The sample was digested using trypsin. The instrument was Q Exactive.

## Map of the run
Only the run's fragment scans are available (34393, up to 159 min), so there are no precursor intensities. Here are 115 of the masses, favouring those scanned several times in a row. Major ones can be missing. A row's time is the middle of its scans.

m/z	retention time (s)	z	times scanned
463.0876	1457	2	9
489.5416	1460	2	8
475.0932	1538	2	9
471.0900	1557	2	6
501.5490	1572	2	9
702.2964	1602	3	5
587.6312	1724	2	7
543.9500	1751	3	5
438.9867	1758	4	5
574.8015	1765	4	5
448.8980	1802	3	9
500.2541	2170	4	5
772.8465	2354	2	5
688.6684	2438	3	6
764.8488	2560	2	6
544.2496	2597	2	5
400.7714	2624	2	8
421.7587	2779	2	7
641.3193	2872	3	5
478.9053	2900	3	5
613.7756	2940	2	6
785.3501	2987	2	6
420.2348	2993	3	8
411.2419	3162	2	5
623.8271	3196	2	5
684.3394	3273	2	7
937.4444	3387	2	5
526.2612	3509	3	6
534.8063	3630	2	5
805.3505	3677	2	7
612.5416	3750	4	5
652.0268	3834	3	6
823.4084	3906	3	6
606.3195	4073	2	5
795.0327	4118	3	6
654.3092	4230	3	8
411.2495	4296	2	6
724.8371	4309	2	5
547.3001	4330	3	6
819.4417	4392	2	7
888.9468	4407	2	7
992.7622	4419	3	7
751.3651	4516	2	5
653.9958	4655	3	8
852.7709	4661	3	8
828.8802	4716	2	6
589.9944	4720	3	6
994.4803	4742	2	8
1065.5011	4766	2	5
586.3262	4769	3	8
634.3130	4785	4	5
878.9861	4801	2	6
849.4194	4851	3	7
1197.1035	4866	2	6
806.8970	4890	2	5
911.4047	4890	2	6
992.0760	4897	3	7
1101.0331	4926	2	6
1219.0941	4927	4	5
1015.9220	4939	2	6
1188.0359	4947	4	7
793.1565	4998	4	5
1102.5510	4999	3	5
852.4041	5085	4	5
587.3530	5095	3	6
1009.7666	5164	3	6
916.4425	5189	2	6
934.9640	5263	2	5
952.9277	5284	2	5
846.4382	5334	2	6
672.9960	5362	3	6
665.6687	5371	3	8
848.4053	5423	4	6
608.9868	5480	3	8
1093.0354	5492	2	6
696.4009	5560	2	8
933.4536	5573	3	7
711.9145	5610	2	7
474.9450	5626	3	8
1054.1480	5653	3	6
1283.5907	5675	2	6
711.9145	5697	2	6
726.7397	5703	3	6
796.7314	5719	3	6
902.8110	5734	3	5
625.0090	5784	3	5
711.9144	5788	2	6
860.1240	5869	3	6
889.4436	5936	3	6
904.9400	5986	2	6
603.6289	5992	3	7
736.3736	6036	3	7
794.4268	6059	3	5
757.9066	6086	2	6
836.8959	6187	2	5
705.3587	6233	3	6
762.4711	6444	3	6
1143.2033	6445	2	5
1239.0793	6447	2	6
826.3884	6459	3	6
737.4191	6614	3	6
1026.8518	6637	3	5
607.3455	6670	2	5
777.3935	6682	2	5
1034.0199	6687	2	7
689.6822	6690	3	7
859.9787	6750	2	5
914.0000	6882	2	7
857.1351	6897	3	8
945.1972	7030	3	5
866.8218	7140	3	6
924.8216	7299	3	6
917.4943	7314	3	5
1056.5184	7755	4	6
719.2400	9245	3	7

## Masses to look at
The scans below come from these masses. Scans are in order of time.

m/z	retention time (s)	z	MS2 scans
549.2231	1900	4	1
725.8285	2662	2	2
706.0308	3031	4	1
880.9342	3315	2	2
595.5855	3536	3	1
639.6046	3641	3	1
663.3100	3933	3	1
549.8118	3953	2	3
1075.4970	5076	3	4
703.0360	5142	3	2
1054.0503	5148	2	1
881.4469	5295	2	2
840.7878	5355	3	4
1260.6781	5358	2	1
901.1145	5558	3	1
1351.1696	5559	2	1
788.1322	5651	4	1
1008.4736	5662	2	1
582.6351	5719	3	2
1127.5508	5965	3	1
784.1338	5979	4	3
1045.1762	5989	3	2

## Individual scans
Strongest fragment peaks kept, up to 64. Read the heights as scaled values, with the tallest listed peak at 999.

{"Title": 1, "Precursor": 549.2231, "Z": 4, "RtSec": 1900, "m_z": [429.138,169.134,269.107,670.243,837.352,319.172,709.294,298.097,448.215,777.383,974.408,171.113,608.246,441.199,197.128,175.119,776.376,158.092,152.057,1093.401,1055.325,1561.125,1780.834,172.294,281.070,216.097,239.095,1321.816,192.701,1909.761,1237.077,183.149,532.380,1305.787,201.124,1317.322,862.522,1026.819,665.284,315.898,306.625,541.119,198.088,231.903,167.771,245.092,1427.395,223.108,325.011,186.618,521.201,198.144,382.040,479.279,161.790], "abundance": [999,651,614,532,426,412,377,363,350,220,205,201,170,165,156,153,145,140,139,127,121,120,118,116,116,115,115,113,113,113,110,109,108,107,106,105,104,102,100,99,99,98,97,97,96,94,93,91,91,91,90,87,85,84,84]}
Matched peaks:
158.092 → y1-17
175.119 → y1
216.097 → y4-17^2
269.107 → b2
298.097 → int. HC[Carbamidomethyl]
319.172 → y3
429.138 → b3
448.215 → y4
608.246 → y5
670.243 → b6
709.294 → y6
837.352 → y7
974.408 → y8
Assignment: MHC[Carbamidomethyl]PSGVQYC[Carbamidomethyl]HQTC[Carbamidomethyl]ESGR 99%

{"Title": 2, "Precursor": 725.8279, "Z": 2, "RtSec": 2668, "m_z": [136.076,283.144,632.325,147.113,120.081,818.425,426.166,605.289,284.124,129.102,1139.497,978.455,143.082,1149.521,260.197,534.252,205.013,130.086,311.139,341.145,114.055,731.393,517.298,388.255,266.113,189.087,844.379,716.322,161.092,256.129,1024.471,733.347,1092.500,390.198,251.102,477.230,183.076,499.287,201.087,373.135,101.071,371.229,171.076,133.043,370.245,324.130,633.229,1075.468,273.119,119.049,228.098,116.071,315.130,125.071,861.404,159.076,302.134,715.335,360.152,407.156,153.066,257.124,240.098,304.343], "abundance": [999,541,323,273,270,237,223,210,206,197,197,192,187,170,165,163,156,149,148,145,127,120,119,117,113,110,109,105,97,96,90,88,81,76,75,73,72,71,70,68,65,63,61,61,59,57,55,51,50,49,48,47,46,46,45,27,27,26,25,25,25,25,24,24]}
Matched peaks:
101.071 → immonium Q
114.055 → b1
129.102 → y1-18
130.086 → y1-17
133.043 → immonium C(cam)
147.113 → y1
183.076 → b2-18
201.087 → b2
260.197 → y2
273.119 → int. TGN
284.124 → b3-18
302.134 → b3
341.145 → b4-18
360.152 → int. STGN
370.245 → y3-18
371.229 → y3-17
373.135 → int. DEQ
388.255 → y3
499.287 → y4-18
517.298 → y4
632.325 → y5
633.229 → b6
731.393 → y6
818.425 → y7
978.455 → y8
1075.468 → y9-17
1092.500 → y9
1149.521 → y10
Assignment: [Acetyl]-ASTGNC[Carbamidomethyl]SVDEQLK 99%

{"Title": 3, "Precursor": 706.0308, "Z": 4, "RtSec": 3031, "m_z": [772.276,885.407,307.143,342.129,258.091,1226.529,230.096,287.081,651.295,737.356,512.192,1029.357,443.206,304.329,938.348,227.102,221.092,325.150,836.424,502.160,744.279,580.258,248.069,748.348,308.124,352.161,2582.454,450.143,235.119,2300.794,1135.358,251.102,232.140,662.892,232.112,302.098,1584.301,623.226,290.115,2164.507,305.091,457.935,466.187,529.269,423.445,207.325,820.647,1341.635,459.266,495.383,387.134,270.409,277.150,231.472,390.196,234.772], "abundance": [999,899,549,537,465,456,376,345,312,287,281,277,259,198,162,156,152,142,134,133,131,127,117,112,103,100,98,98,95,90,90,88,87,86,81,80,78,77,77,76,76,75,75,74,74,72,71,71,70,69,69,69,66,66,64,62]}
Matched peaks:
221.092 → int. YG
227.102 → int. EP
230.096 → int. PC[Carbamidomethyl]-28
235.119 → int. PH
248.069 → int. SC[Carbamidomethyl]
258.091 → int. PC[Carbamidomethyl]
287.081 → int. GSC[Carbamidomethyl]-18
290.115 → y2-17
305.091 → int. GSC[Carbamidomethyl]
307.143 → y2
308.124 → int. YGS
342.129 → int. PED
352.161 → b3
387.134 → int. EPC[Carbamidomethyl]
443.206 → y7^2
466.187 → int. PHAC[Carbamidomethyl]
502.160 → int. C[Carbamidomethyl]PED
512.192 → b4
580.258 → y4
651.295 → y5
744.279 → a6
772.276 → b6
885.407 → y7
1029.357 → b8
1226.529 → y10
Assignment: VDHC[Carbamidomethyl]MEPC[Carbamidomethyl]VYGSC[Carbamidomethyl]PEDPHAC[Carbamidomethyl]IC[Carbamidomethyl]K 90%

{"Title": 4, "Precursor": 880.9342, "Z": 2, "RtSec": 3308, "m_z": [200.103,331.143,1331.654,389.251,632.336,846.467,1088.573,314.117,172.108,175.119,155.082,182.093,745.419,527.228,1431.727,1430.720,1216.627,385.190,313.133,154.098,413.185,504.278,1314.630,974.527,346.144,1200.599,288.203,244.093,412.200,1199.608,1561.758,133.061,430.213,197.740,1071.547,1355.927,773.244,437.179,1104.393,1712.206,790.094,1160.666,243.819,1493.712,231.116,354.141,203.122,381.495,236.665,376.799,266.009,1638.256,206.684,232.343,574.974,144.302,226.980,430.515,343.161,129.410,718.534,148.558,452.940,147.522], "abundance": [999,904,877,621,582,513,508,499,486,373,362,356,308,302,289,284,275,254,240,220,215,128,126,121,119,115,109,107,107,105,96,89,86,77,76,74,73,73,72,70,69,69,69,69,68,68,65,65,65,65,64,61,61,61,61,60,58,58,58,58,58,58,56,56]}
Matched peaks:
172.108 → a2
175.119 → y1
182.093 → b2-18
200.103 → b2
203.122 → int. MV-28
231.116 → int. MV
244.093 → int. DQ
288.203 → y2
313.133 → b3-18
314.117 → b3-17
331.143 → b3
343.161 → int. VDQ
346.144 → int. MVD
389.251 → y3
412.200 → b4-18
413.185 → b4-17
430.213 → b4
504.278 → y4
527.228 → b5-18
632.336 → y5
745.419 → y6
846.467 → y7
974.527 → y8
1071.547 → y9-17
1088.573 → y9
1199.608 → y10-17
1216.627 → y10
1314.630 → y11-17
1331.654 → y11
1430.720 → y12
1431.727 → y12 isotope
1561.758 → y13
Assignment: QAMVDQNQTLQDTIR 75%; else other 25%

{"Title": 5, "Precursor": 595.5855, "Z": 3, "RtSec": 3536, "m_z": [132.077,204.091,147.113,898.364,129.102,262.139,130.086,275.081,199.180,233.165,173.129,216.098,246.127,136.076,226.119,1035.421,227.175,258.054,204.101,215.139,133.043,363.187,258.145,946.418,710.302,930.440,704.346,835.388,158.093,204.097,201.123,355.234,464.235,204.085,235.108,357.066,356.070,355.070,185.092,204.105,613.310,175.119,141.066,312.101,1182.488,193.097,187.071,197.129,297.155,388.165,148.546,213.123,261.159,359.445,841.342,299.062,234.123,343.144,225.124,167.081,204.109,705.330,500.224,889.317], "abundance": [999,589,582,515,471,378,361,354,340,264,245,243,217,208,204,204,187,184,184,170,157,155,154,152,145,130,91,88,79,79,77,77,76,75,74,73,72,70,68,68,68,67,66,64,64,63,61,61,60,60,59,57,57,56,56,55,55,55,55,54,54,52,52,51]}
Matched peaks:
129.102 → y1-18
130.086 → y1-17
133.043 → immonium C(cam)
147.113 → y1
258.054 → b2-17
262.139 → y2
275.081 → b2
363.187 → y3
388.165 → b3
464.235 → y4
500.224 → int. TNFH
710.302 → y6
841.342 → y7
898.364 → y8
1035.421 → y9
1182.488 → y10
Assignment: NC[Carbamidomethyl]LTNFHGMDMTTDK 99%

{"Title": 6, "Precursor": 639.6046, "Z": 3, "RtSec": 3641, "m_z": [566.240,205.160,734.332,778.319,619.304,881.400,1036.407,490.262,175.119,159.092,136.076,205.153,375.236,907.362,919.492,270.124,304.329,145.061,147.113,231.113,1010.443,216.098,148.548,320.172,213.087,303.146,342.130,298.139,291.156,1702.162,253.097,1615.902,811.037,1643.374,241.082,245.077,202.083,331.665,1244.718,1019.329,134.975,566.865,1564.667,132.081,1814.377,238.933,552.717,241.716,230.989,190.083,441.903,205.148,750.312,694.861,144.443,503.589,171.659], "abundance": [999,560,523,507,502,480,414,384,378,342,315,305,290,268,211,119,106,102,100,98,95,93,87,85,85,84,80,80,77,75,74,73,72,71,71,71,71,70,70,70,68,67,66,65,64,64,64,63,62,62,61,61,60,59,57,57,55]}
Matched peaks:
136.076 → immonium Y
175.119 → y1
213.087 → int. DP
245.077 → int. DE
303.146 → b2-17
320.172 → b2
342.130 → int. PDE
375.236 → y3
490.262 → y4
566.240 → b4
619.304 → y5
734.332 → y6
778.319 → b6
881.400 → y7
907.362 → b7
1010.443 → y8
1036.407 → b8
Assignment: YRMDPDEEFDEDSLR 99%

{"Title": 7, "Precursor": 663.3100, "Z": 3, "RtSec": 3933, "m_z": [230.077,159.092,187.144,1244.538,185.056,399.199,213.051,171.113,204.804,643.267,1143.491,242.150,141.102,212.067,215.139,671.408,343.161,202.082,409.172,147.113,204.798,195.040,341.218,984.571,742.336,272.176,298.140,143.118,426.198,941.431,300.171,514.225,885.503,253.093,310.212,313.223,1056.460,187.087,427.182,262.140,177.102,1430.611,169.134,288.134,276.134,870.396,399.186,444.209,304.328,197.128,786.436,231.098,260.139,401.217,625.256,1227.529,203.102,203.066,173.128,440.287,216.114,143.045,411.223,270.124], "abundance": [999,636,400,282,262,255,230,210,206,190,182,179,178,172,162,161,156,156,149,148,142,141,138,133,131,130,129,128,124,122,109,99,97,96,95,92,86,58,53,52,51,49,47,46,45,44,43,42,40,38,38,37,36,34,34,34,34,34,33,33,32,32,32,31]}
Matched peaks:
147.113 → y1
159.092 → immonium W
185.056 → int. SD-18
187.144 → int. LT-28
197.128 → int. LT-18
202.082 → a2
203.066 → int. SD
212.067 → b2-18
213.051 → b2-17
215.139 → int. LT
230.077 → b2
253.093 → int. DH
260.139 → int. WT-28
262.140 → y2
270.124 → int. WT-18
272.176 → int. LW-28
288.134 → int. WT
300.171 → int. LW
343.161 → b3
399.199 → y3
401.217 → int. TLW
426.198 → b4-18
427.182 → b4-17
444.209 → b4
514.225 → y4
625.256 → y5-18
643.267 → y5
742.336 → y6
870.396 → y7
941.431 → y8
1056.460 → y9
1143.491 → y10
1244.538 → y11
1430.611 → y12
Assignment: DNLTLWTSDAQVEDHDK selected as M+1 99%

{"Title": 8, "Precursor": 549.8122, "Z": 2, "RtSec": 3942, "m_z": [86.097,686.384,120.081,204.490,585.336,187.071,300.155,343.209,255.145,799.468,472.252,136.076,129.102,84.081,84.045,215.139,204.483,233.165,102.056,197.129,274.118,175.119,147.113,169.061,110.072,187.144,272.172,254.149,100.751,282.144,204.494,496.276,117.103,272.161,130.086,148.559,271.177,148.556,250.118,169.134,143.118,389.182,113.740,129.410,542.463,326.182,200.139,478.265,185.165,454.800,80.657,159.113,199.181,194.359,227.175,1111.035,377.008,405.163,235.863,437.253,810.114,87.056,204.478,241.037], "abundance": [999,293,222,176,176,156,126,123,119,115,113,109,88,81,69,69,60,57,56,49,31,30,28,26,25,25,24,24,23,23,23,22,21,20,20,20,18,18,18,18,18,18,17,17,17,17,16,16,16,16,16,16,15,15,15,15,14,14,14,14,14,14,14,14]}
Matched peaks:
84.045 → immonium E-18
86.097 → immonium L/I
102.056 → a1
169.061 → b2-18
175.119 → y1
187.071 → b2
187.144 → int. LT-28
197.129 → int. LT-18
199.181 → int. LL-28
215.139 → int. LT
227.175 → int. LL
255.145 → y2-17
272.161 → a3
272.172 → y2
282.144 → b3-18
300.155 → b3
326.182 → y3-17
343.209 → y3
472.252 → y4
496.276 → b5-18
585.336 → y5
686.384 → y6
799.468 → y7
Assignment: EGLLTIEAPR 99%

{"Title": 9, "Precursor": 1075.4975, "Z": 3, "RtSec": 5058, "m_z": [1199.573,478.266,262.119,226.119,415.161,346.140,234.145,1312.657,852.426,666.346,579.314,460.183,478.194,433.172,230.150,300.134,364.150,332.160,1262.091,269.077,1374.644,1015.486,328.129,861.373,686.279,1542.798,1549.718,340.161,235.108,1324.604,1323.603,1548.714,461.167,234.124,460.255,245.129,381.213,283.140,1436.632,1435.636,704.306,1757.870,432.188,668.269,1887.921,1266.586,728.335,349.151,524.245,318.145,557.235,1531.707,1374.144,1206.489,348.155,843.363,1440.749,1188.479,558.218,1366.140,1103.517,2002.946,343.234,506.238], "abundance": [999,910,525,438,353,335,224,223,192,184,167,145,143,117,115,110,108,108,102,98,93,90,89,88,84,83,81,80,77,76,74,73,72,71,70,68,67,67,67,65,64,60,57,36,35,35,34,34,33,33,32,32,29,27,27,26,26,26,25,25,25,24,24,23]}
Matched peaks:
226.119 → int. PQ
230.150 → int. TK
234.124 → int. FN-28
234.145 → y2
235.108 → int. SF
245.129 → int. PF
262.119 → int. FN
283.140 → int. PQG
332.160 → int. PFS
340.161 → int. NPQ
343.234 → int. TKL
346.140 → b3-18
348.155 → int. PSY
349.151 → int. SFN
364.150 → b3
381.213 → y3
460.183 → b4-18
460.255 → y4-18
461.167 → b4-17
478.194 → b4
478.266 → y4
557.235 → b5-18
558.218 → b5-17
579.314 → y5
666.346 → y6
686.279 → b6-17
852.426 → y7
1015.486 → y8
1103.517 → y19^2
1199.573 → y10
1312.657 → y11
1374.144 → y25^2
1440.749 → y12
1757.870 → y15
Assignment: ESFNPQGGTTGFDESETKLPSYWSTPFSK 98%

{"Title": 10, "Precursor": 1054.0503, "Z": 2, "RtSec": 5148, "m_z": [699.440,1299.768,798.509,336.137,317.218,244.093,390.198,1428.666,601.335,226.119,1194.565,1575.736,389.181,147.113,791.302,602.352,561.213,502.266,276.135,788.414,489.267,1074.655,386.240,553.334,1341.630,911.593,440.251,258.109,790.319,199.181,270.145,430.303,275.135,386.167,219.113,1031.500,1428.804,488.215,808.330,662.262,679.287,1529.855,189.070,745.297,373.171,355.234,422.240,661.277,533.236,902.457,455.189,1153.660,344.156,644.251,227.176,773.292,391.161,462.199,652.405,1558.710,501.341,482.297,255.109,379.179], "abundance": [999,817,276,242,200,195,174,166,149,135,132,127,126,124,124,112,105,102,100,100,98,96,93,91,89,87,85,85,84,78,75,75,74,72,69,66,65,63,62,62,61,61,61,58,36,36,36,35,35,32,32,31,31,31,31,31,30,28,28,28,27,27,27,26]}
Matched peaks:
147.113 → y1
189.070 → b2
219.113 → int. FA
226.119 → int. PQ
270.145 → int. PTA
276.135 → int. GFA
317.218 → y3
336.137 → b3
344.156 → int. AGNT
355.234 → int. AIGI
389.181 → int. PQY
430.303 → y4
440.251 → int. PTAIG
501.341 → y5
502.266 → int. PQYI
553.334 → int. PTAIGI
561.213 → b6-17
601.335 → int. PQYIV
661.277 → b7-18
662.262 → b7-17
679.287 → b7
699.440 → y7
790.319 → b8-18
791.302 → b8-17
798.509 → y8
808.330 → b8
911.593 → y9
1074.655 → y10
1299.768 → y12
1428.804 → y13
1529.855 → y14
Assignment: MGFAGNTEPQYIVPTAIGIK 99%
Probably mixed in: AADQFFSFYENGELVNEK [z=2] - b3 258.109, b4 386.167, y3 390.198, y4 489.267, b5 533.236, y5 602.352, y7 788.414, y8 902.457, y9 1031.500, y10 1194.565, y11 1341.630, y12 1428.666, y13 1575.736

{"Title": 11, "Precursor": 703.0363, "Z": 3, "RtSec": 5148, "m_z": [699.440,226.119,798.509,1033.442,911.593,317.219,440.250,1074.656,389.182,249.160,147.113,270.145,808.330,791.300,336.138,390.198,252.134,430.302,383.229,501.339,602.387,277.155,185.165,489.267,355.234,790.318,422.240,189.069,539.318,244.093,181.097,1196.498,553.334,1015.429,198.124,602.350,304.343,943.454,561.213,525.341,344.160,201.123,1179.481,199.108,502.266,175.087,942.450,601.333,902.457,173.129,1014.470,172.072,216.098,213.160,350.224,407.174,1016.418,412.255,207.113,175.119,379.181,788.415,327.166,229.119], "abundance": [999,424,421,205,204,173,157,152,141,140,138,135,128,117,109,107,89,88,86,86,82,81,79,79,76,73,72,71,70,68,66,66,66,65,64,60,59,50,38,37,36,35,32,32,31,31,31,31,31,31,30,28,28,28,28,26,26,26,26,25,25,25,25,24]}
Same neutral mass as scan 10, in a different charge state and at about the same time. Recurring here: scan 10's y1, y3, y4, y5, y7, y8, y9 and y10.
Matched peaks:
147.113 → y1
172.072 → int. GN
181.097 → int. PT-18
185.165 → int. IV-28
189.069 → b2
198.124 → int. PQ-28
199.108 → int. PT
213.160 → int. IV
216.098 → int. NT
226.119 → int. PQ
249.160 → int. YI-28
252.134 → int. PTA-18
270.145 → int. PTA
277.155 → int. YI
317.219 → y3
336.138 → b3
350.224 → y7^2
355.234 → int. AIGI
379.181 → a4
383.229 → int. PTAI
389.182 → int. PQY
407.174 → b4
430.302 → y4
440.250 → int. PTAIG
501.339 → y5
502.266 → int. PQYI
553.334 → int. PTAIGI
561.213 → b6-17
601.333 → int. PQYIV
602.387 → y6
699.440 → y7
790.318 → b8-18
791.300 → b8-17
798.509 → y8
808.330 → b8
911.593 → y9
1015.429 → b10-18
1016.418 → b10-17
1033.442 → b10
1074.656 → y10
1179.481 → b11-17
1196.498 → b11
Assignment: MGFAGNTEPQYIVPTAIGIK 99%

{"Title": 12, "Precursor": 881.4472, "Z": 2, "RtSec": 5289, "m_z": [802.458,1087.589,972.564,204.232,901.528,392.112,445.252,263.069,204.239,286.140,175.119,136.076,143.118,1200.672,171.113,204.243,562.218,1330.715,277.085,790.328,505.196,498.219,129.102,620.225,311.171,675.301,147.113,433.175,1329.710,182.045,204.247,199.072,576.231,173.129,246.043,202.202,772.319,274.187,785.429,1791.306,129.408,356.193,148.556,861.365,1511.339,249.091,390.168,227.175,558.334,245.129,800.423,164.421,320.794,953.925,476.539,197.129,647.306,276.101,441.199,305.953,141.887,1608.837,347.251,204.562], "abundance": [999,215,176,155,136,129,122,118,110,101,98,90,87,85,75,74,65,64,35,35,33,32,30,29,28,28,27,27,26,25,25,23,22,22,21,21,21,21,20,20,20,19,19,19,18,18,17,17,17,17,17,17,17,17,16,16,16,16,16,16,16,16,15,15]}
Matched peaks:
143.118 → a2
171.113 → b2
175.119 → y1
197.129 → int. VP
245.129 → int. PF
249.091 → int. M[Oxidation]E-28
263.069 → int. DM[Oxidation]
274.187 → y2
277.085 → int. M[Oxidation]E
286.140 → b3
390.168 → int. M[Oxidation]EL
392.112 → int. DM[Oxidation]E
433.175 → b4
445.252 → y4
498.219 → b5-64
505.196 → int. DM[Oxidation]EL
558.334 → y5
562.218 → b5
647.306 → a6
675.301 → b6
772.319 → b7-18
785.429 → y7-17
790.328 → b7
802.458 → y7
861.365 → b8
901.528 → y8
972.564 → y9
1087.589 → y10
1200.672 → y11
1329.710 → y12
Assignment: AVDM[Oxidation]ELDAVPFLGNVR 99%

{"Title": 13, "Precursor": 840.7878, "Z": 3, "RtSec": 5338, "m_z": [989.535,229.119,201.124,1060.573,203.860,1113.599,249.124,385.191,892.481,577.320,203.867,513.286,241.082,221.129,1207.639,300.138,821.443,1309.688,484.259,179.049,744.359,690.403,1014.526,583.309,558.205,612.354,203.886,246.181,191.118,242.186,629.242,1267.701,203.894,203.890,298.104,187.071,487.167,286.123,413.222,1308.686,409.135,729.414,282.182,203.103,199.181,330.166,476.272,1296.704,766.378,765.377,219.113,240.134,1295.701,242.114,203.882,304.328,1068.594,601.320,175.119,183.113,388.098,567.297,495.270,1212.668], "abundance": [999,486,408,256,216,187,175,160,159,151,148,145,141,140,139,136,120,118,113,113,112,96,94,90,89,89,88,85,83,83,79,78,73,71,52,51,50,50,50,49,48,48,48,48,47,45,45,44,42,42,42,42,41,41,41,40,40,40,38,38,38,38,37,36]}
Matched peaks:
191.118 → int. FA-28
201.124 → a2
203.103 → int. TT
219.113 → int. FA
221.129 → int. TF-28
229.119 → b2
240.134 → int. APA
242.186 → int. LK
246.181 → y2
249.124 → int. TF
286.123 → int. PGM
300.138 → int. PAM
330.166 → b3
385.191 → int. PGMV
413.222 → int. PAML
476.272 → y4
484.259 → int. PGMVV
495.270 → y9^2
577.320 → y5
583.309 → b6-18
601.320 → b6
690.403 → y6
729.414 → b7
821.443 → y7
892.481 → y8
989.535 → y9
1014.526 → b10
1060.573 → y10
1113.599 → b11
1207.639 → y11
1212.668 → b12
1295.701 → b13-18
1296.704 → b13-18 isotope
1308.686 → y12
Assignment: VETGTLKPGMVVTFAPAMLTTEVK 99%

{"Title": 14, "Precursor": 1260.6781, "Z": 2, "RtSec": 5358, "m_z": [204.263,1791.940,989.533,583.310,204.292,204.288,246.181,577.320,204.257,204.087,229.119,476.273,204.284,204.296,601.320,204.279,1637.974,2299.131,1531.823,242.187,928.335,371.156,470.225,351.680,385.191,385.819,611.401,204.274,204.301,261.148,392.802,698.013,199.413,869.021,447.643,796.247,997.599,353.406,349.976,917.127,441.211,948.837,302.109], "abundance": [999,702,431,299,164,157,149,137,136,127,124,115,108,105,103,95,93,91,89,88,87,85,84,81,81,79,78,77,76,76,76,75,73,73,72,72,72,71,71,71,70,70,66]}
The same neutral mass as scan 13, at another charge and at about the same time. Shared peaks include that scan's b2, b6, y2, y4, y5 and y9.
Matched peaks:
229.119 → b2
246.181 → y2
385.191 → int. PGMV
470.225 → b5-18
476.273 → y4
577.320 → y5
583.310 → b6-18
601.320 → b6
989.533 → y9
1531.823 → b15
1791.940 → y17
Assignment: VETGTLKPGMVVTFAPAMLTTEVK 90%

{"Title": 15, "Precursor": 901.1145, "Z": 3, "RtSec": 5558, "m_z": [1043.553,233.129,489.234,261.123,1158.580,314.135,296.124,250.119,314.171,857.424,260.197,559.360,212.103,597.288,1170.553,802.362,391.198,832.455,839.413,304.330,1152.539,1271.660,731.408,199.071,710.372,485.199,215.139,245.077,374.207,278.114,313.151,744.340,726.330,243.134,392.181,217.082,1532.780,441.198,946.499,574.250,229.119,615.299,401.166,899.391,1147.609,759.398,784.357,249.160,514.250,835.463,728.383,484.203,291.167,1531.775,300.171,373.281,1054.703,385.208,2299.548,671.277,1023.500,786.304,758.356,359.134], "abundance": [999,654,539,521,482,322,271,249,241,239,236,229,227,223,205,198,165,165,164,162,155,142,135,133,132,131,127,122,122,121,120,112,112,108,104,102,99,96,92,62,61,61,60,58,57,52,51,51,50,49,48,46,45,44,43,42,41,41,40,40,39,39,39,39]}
Matched peaks:
260.197 → y2
296.124 → int. EPS-18
313.151 → int. PNT
314.135 → int. EPS
359.134 → int. GDW
373.281 → y3
374.207 → int. PYI
385.208 → b4
392.181 → int. YID
401.166 → int. GVDE
485.199 → int. PNTGD
489.234 → int. PYID
514.250 → b5
559.360 → y4
574.250 → int. PSEPY
597.288 → b6-18
615.299 → b6
671.277 → int. PNTGDW
710.372 → b7-18
728.383 → b7
731.408 → y6
832.455 → y7
839.413 → b8-18
857.424 → b8
946.499 → y8
1023.500 → b10-18
1043.553 → y9
1152.539 → b11-18
1158.580 → y10
1170.553 → b11
1271.660 → y11
1531.775 → y13
Assignment: IGVDETIEPSEPYIDPNTGDWILK 99%

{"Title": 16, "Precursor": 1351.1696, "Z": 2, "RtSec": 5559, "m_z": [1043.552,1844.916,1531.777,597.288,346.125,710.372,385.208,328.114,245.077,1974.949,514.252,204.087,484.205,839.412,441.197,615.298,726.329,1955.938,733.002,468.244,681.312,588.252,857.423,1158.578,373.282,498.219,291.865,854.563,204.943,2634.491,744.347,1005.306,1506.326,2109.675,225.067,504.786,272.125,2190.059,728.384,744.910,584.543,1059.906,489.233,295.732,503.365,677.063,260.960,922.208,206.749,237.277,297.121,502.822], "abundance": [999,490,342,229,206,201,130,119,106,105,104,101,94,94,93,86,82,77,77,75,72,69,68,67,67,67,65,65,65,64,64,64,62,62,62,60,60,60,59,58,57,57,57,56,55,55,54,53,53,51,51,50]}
Same neutral mass as scan 15, in a different charge state and at about the same time. The peaks in common include scan 15's b5, b6, b7, b8, y3, y9, y10 and y13.
Matched peaks:
245.077 → int. DE
272.125 → int. GVD
328.114 → int. DET-18
346.125 → int. DET
373.282 → y3
385.208 → b4
489.233 → int. PYID
514.252 → b5
597.288 → b6-18
615.298 → b6
710.372 → b7-18
728.384 → b7
839.412 → b8-18
857.423 → b8
1043.552 → y9
1158.578 → y10
1531.777 → y13
1844.916 → y16
1955.938 → y17-18
Assignment: IGVDETIEPSEPYIDPNTGDWILK 90%

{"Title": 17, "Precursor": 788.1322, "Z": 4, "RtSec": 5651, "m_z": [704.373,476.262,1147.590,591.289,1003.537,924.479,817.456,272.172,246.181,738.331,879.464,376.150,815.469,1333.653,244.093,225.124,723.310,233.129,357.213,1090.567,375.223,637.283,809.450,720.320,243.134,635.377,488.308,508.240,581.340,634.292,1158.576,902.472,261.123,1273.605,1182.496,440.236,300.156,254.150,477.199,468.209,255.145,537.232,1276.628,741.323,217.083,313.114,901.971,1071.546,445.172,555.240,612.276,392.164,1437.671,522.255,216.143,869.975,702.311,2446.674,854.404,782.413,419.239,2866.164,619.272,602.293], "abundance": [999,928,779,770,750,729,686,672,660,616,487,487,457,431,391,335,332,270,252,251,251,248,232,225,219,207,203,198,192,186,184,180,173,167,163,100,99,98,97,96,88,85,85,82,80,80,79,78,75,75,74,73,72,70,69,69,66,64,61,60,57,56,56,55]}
Matched peaks:
217.083 → b2
246.181 → y2
357.213 → y3-18
375.223 → y3
376.150 → int. PYD
392.164 → int. PM[Oxidation]F
440.236 → y7^2
477.199 → int. TPYD
488.308 → y4
508.240 → b4
522.255 → int. KYET
581.340 → int. PVRLD
619.272 → b5-18
634.292 → int. PM[Oxidation]FLE
635.377 → y5
637.283 → b5
720.320 → b6-18
738.331 → b6
782.413 → y6
815.469 → y7-64
869.975 → y15-64^2
879.464 → y7
901.971 → y15^2
1182.496 → b10-18
Assignment: TDKYETPYDSFPVRLDLDDPM[Oxidation]FLEVK 90%

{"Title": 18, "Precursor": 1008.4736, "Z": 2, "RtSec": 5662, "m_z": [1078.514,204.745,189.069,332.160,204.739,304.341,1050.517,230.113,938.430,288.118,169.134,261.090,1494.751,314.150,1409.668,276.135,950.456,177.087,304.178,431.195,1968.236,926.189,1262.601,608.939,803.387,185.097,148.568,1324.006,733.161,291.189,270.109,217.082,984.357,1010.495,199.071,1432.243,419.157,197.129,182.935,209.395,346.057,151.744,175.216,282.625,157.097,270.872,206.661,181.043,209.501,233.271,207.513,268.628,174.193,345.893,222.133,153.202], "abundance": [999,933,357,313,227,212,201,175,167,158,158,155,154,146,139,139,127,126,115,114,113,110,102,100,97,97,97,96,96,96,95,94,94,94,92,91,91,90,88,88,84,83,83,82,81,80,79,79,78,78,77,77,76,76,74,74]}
Matched peaks:
177.087 → y2
288.118 → y3-18
304.178 → b2
314.150 → int. PSF-18
332.160 → int. PSF
419.157 → y4-18
431.195 → int. LGME
803.387 → b7
938.430 → y9
950.456 → b8
1050.517 → a9
1078.514 → b9
1262.601 → b11
1409.668 → b12
Assignment: FRAPEAMFQPSFLGMESA 90%

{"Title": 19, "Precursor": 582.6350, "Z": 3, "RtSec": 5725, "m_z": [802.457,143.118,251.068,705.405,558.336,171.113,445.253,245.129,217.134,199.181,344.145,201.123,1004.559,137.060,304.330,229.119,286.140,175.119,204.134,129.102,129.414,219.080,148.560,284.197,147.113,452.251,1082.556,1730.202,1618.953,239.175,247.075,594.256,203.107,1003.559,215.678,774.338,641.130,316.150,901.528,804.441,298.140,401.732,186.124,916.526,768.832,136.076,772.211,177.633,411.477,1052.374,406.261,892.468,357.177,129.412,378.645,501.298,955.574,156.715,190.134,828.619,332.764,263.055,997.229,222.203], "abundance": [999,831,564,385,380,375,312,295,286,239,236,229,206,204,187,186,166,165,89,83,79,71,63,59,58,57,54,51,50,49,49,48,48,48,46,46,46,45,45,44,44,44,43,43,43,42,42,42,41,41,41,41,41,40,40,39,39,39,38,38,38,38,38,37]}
Compared with scan 12, this peptide measures about 16.00 Da lighter. Recurring here: that scan's b2, b3, y1, y4, y5, y7 and y8. Shifted by that mass: scan 12's b7 to 774.338.
Matched peaks:
143.118 → a2
171.113 → b2
175.119 → y1
201.123 → int. LD-28
217.134 → int. PF-28
219.080 → int. DM-28
229.119 → int. LD
245.129 → int. PF
247.075 → int. DM
286.140 → b3
401.732 → y7^2
445.253 → y4
558.336 → y5
705.405 → y6
774.338 → b7
802.457 → y7
901.528 → y8
Assignment: AVDMELDAVPFLGNVR 99%

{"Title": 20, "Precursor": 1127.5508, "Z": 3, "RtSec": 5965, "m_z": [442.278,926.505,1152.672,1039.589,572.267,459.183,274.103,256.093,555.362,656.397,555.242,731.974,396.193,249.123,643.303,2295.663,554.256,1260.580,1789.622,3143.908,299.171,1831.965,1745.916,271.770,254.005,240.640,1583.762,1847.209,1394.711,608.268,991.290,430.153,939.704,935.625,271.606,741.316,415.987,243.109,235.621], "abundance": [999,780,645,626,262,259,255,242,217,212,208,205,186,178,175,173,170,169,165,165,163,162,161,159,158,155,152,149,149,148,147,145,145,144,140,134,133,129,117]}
Matched peaks:
243.109 → int. QN
256.093 → b3-18
274.103 → b3
299.171 → int. ANL
430.153 → int. DEAN
442.278 → y4
459.183 → b5
554.256 → b6-18
555.242 → b6-17
555.362 → y5
572.267 → b6
643.303 → b7
926.505 → y8
1039.589 → y9
1152.672 → y10
1831.965 → y16
Assignment: DTGANLAIC[Carbamidomethyl]QWGFDDEANHLLLQNELPAVR 90%

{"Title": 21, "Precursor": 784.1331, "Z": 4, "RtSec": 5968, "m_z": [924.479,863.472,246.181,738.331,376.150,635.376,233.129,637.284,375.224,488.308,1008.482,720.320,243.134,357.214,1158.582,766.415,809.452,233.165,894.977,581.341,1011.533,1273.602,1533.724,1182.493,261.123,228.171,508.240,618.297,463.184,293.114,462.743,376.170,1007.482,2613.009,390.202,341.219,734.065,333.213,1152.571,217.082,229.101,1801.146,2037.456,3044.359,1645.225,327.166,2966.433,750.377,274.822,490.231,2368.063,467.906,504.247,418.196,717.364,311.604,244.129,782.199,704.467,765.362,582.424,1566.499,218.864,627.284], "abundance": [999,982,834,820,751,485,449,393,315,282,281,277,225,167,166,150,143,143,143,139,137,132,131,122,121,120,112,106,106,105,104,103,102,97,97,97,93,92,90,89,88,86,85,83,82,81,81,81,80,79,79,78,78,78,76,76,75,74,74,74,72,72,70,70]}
Against scan 17, this peptide measures about 16.00 Da lighter. Recurring here: scan 17's b2, b4, b5, b6, y2, y3, y4 and y5. Moved by the same mass: scan 17's y6 to 766.415, y7 to 863.472.
Matched peaks:
217.082 → b2
228.171 → y2-18
229.101 → int. PM
233.129 → int. PY-28
243.134 → int. LE
244.129 → int. DK
246.181 → y2
261.123 → int. PY
293.114 → int. YE
327.166 → b3-18
357.214 → y3-18
375.224 → y3
376.150 → int. PYD
376.170 → int. PMF
390.202 → int. FLE
418.196 → b7^2
463.184 → int. PYDS
488.308 → y4
490.231 → b4-18
508.240 → b4
581.341 → int. PVRLD
618.297 → int. PMFLE
635.376 → y5
637.284 → b5
717.364 → int. PMFLEV
720.320 → b6-18
738.331 → b6
766.415 → y6
863.472 → y7
1182.493 → b10-18
Assignment: TDKYETPYDSFPVRLDLDDPMFLEVK 90%

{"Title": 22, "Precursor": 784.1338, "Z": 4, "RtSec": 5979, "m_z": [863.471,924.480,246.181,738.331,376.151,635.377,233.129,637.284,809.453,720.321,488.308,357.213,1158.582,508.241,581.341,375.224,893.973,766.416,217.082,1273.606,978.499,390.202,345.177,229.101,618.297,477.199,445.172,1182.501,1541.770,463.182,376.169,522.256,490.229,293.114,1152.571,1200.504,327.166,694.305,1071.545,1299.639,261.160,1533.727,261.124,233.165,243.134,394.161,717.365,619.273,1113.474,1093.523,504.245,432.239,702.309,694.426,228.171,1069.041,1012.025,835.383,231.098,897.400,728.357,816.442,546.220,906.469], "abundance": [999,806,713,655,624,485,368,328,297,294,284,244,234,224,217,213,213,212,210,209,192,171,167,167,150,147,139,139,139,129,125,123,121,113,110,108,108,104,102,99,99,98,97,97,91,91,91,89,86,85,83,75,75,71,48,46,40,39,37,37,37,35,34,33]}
The same precursor as scan 21 and at about the same time. Shared peaks include that scan's b5, b6, y2, y3, y4, y5, y6 and y7.
Matched peaks:
217.082 → b2
228.171 → y2-18
229.101 → int. PM
231.098 → int. ET
233.129 → int. PY-28
233.165 → int. FL-28
243.134 → int. LE
246.181 → y2
261.124 → int. PY
261.160 → int. FL
293.114 → int. YE
327.166 → b3-18
345.177 → b3
357.213 → y3-18
375.224 → y3
376.151 → int. PYD
376.169 → int. PMF
390.202 → int. FLE
394.161 → int. YET
432.239 → y7^2
463.182 → int. PYDS
477.199 → int. TPYD
488.308 → y4
490.229 → b4-18
508.241 → b4
522.256 → int. KYET
581.341 → int. PVRLD
618.297 → int. PMFLE
619.273 → b5-18
635.377 → y5
637.284 → b5
694.426 → int. PVRLDL
717.365 → int. PMFLEV
720.321 → b6-18
738.331 → b6
766.416 → y6
835.383 → b7
863.471 → y7
893.973 → y15^2
978.499 → y8
1093.523 → y9
1113.474 → b9
1182.501 → b10-18
1200.504 → b10
Assignment: TDKYETPYDSFPVRLDLDDPMFLEVK 99%

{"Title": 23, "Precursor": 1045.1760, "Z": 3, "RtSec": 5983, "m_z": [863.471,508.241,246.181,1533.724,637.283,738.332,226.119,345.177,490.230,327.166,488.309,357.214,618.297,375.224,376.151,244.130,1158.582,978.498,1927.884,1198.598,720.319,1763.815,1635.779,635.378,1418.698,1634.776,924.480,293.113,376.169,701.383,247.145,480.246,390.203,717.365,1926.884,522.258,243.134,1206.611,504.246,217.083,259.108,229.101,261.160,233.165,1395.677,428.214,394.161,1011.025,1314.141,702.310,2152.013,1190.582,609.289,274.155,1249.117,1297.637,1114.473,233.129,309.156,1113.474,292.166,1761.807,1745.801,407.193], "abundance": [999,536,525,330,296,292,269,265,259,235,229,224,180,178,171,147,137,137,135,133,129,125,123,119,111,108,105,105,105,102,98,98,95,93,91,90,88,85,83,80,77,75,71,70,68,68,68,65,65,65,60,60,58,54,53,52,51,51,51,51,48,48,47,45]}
Same neutral mass as scan 22, in a different charge state and at about the same time. The peaks in common include scan 22's b6, b9, y2, y3, y4, y5, y7 and y8.
Matched peaks:
217.083 → b2
229.101 → int. PM
233.165 → int. FL-28
243.134 → int. LE
244.130 → int. DK
246.181 → y2
261.160 → int. FL
292.166 → int. KY
293.113 → int. YE
327.166 → b3-18
345.177 → b3
357.214 → y3-18
375.224 → y3
376.151 → int. PYD
376.169 → int. PMF
390.203 → int. FLE
394.161 → int. YET
407.193 → int. DKY
480.246 → a4
488.309 → y4
490.230 → b4-18
508.241 → b4
522.258 → int. KYET
609.289 → a5
618.297 → int. PMFLE
635.378 → y5
637.283 → b5
717.365 → int. PMFLEV
720.319 → b6-18
738.332 → b6
863.471 → y7
978.498 → y8
1011.025 → y17^2
1113.474 → b9
1114.473 → b9 isotope
1198.598 → y20^2
1206.611 → y10
1249.117 → y21^2
Assignment: TDKYETPYDSFPVRLDLDDPMFLEVK 99%

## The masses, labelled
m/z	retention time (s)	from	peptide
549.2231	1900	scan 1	MHC[Carbamidomethyl]PSGVQYC[Carbamidomethyl]HQTC[Carbamidomethyl]ESGR
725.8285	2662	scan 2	[Acetyl]-ASTGNC[Carbamidomethyl]SVDEQLK
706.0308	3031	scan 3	VDHC[Carbamidomethyl]MEPC[Carbamidomethyl]VYGSC[Carbamidomethyl]PEDPHAC[Carbamidomethyl]IC[Carbamidomethyl]K
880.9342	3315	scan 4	QAMVDQNQTLQDTIR (uncertain)
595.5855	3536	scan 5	NC[Carbamidomethyl]LTNFHGMDMTTDK
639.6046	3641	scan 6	YRMDPDEEFDEDSLR
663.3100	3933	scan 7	DNLTLWTSDAQVEDHDK selected as M+1
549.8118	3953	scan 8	EGLLTIEAPR
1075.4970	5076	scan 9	ESFNPQGGTTGFDESETKLPSYWSTPFSK
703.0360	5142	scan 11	MGFAGNTEPQYIVPTAIGIK
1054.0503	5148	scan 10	MGFAGNTEPQYIVPTAIGIK
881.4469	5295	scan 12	AVDM[Oxidation]ELDAVPFLGNVR
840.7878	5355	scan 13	VETGTLKPGMVVTFAPAMLTTEVK
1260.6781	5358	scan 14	VETGTLKPGMVVTFAPAMLTTEVK
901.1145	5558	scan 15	IGVDETIEPSEPYIDPNTGDWILK
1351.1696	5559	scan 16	IGVDETIEPSEPYIDPNTGDWILK
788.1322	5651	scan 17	TDKYETPYDSFPVRLDLDDPM[Oxidation]FLEVK
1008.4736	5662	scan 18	FRAPEAMFQPSFLGMESA
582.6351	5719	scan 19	AVDMELDAVPFLGNVR
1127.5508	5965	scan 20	DTGANLAIC[Carbamidomethyl]QWGFDDEANHLLLQNELPAVR
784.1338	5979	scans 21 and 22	TDKYETPYDSFPVRLDLDDPMFLEVK
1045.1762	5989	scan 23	TDKYETPYDSFPVRLDLDDPMFLEVK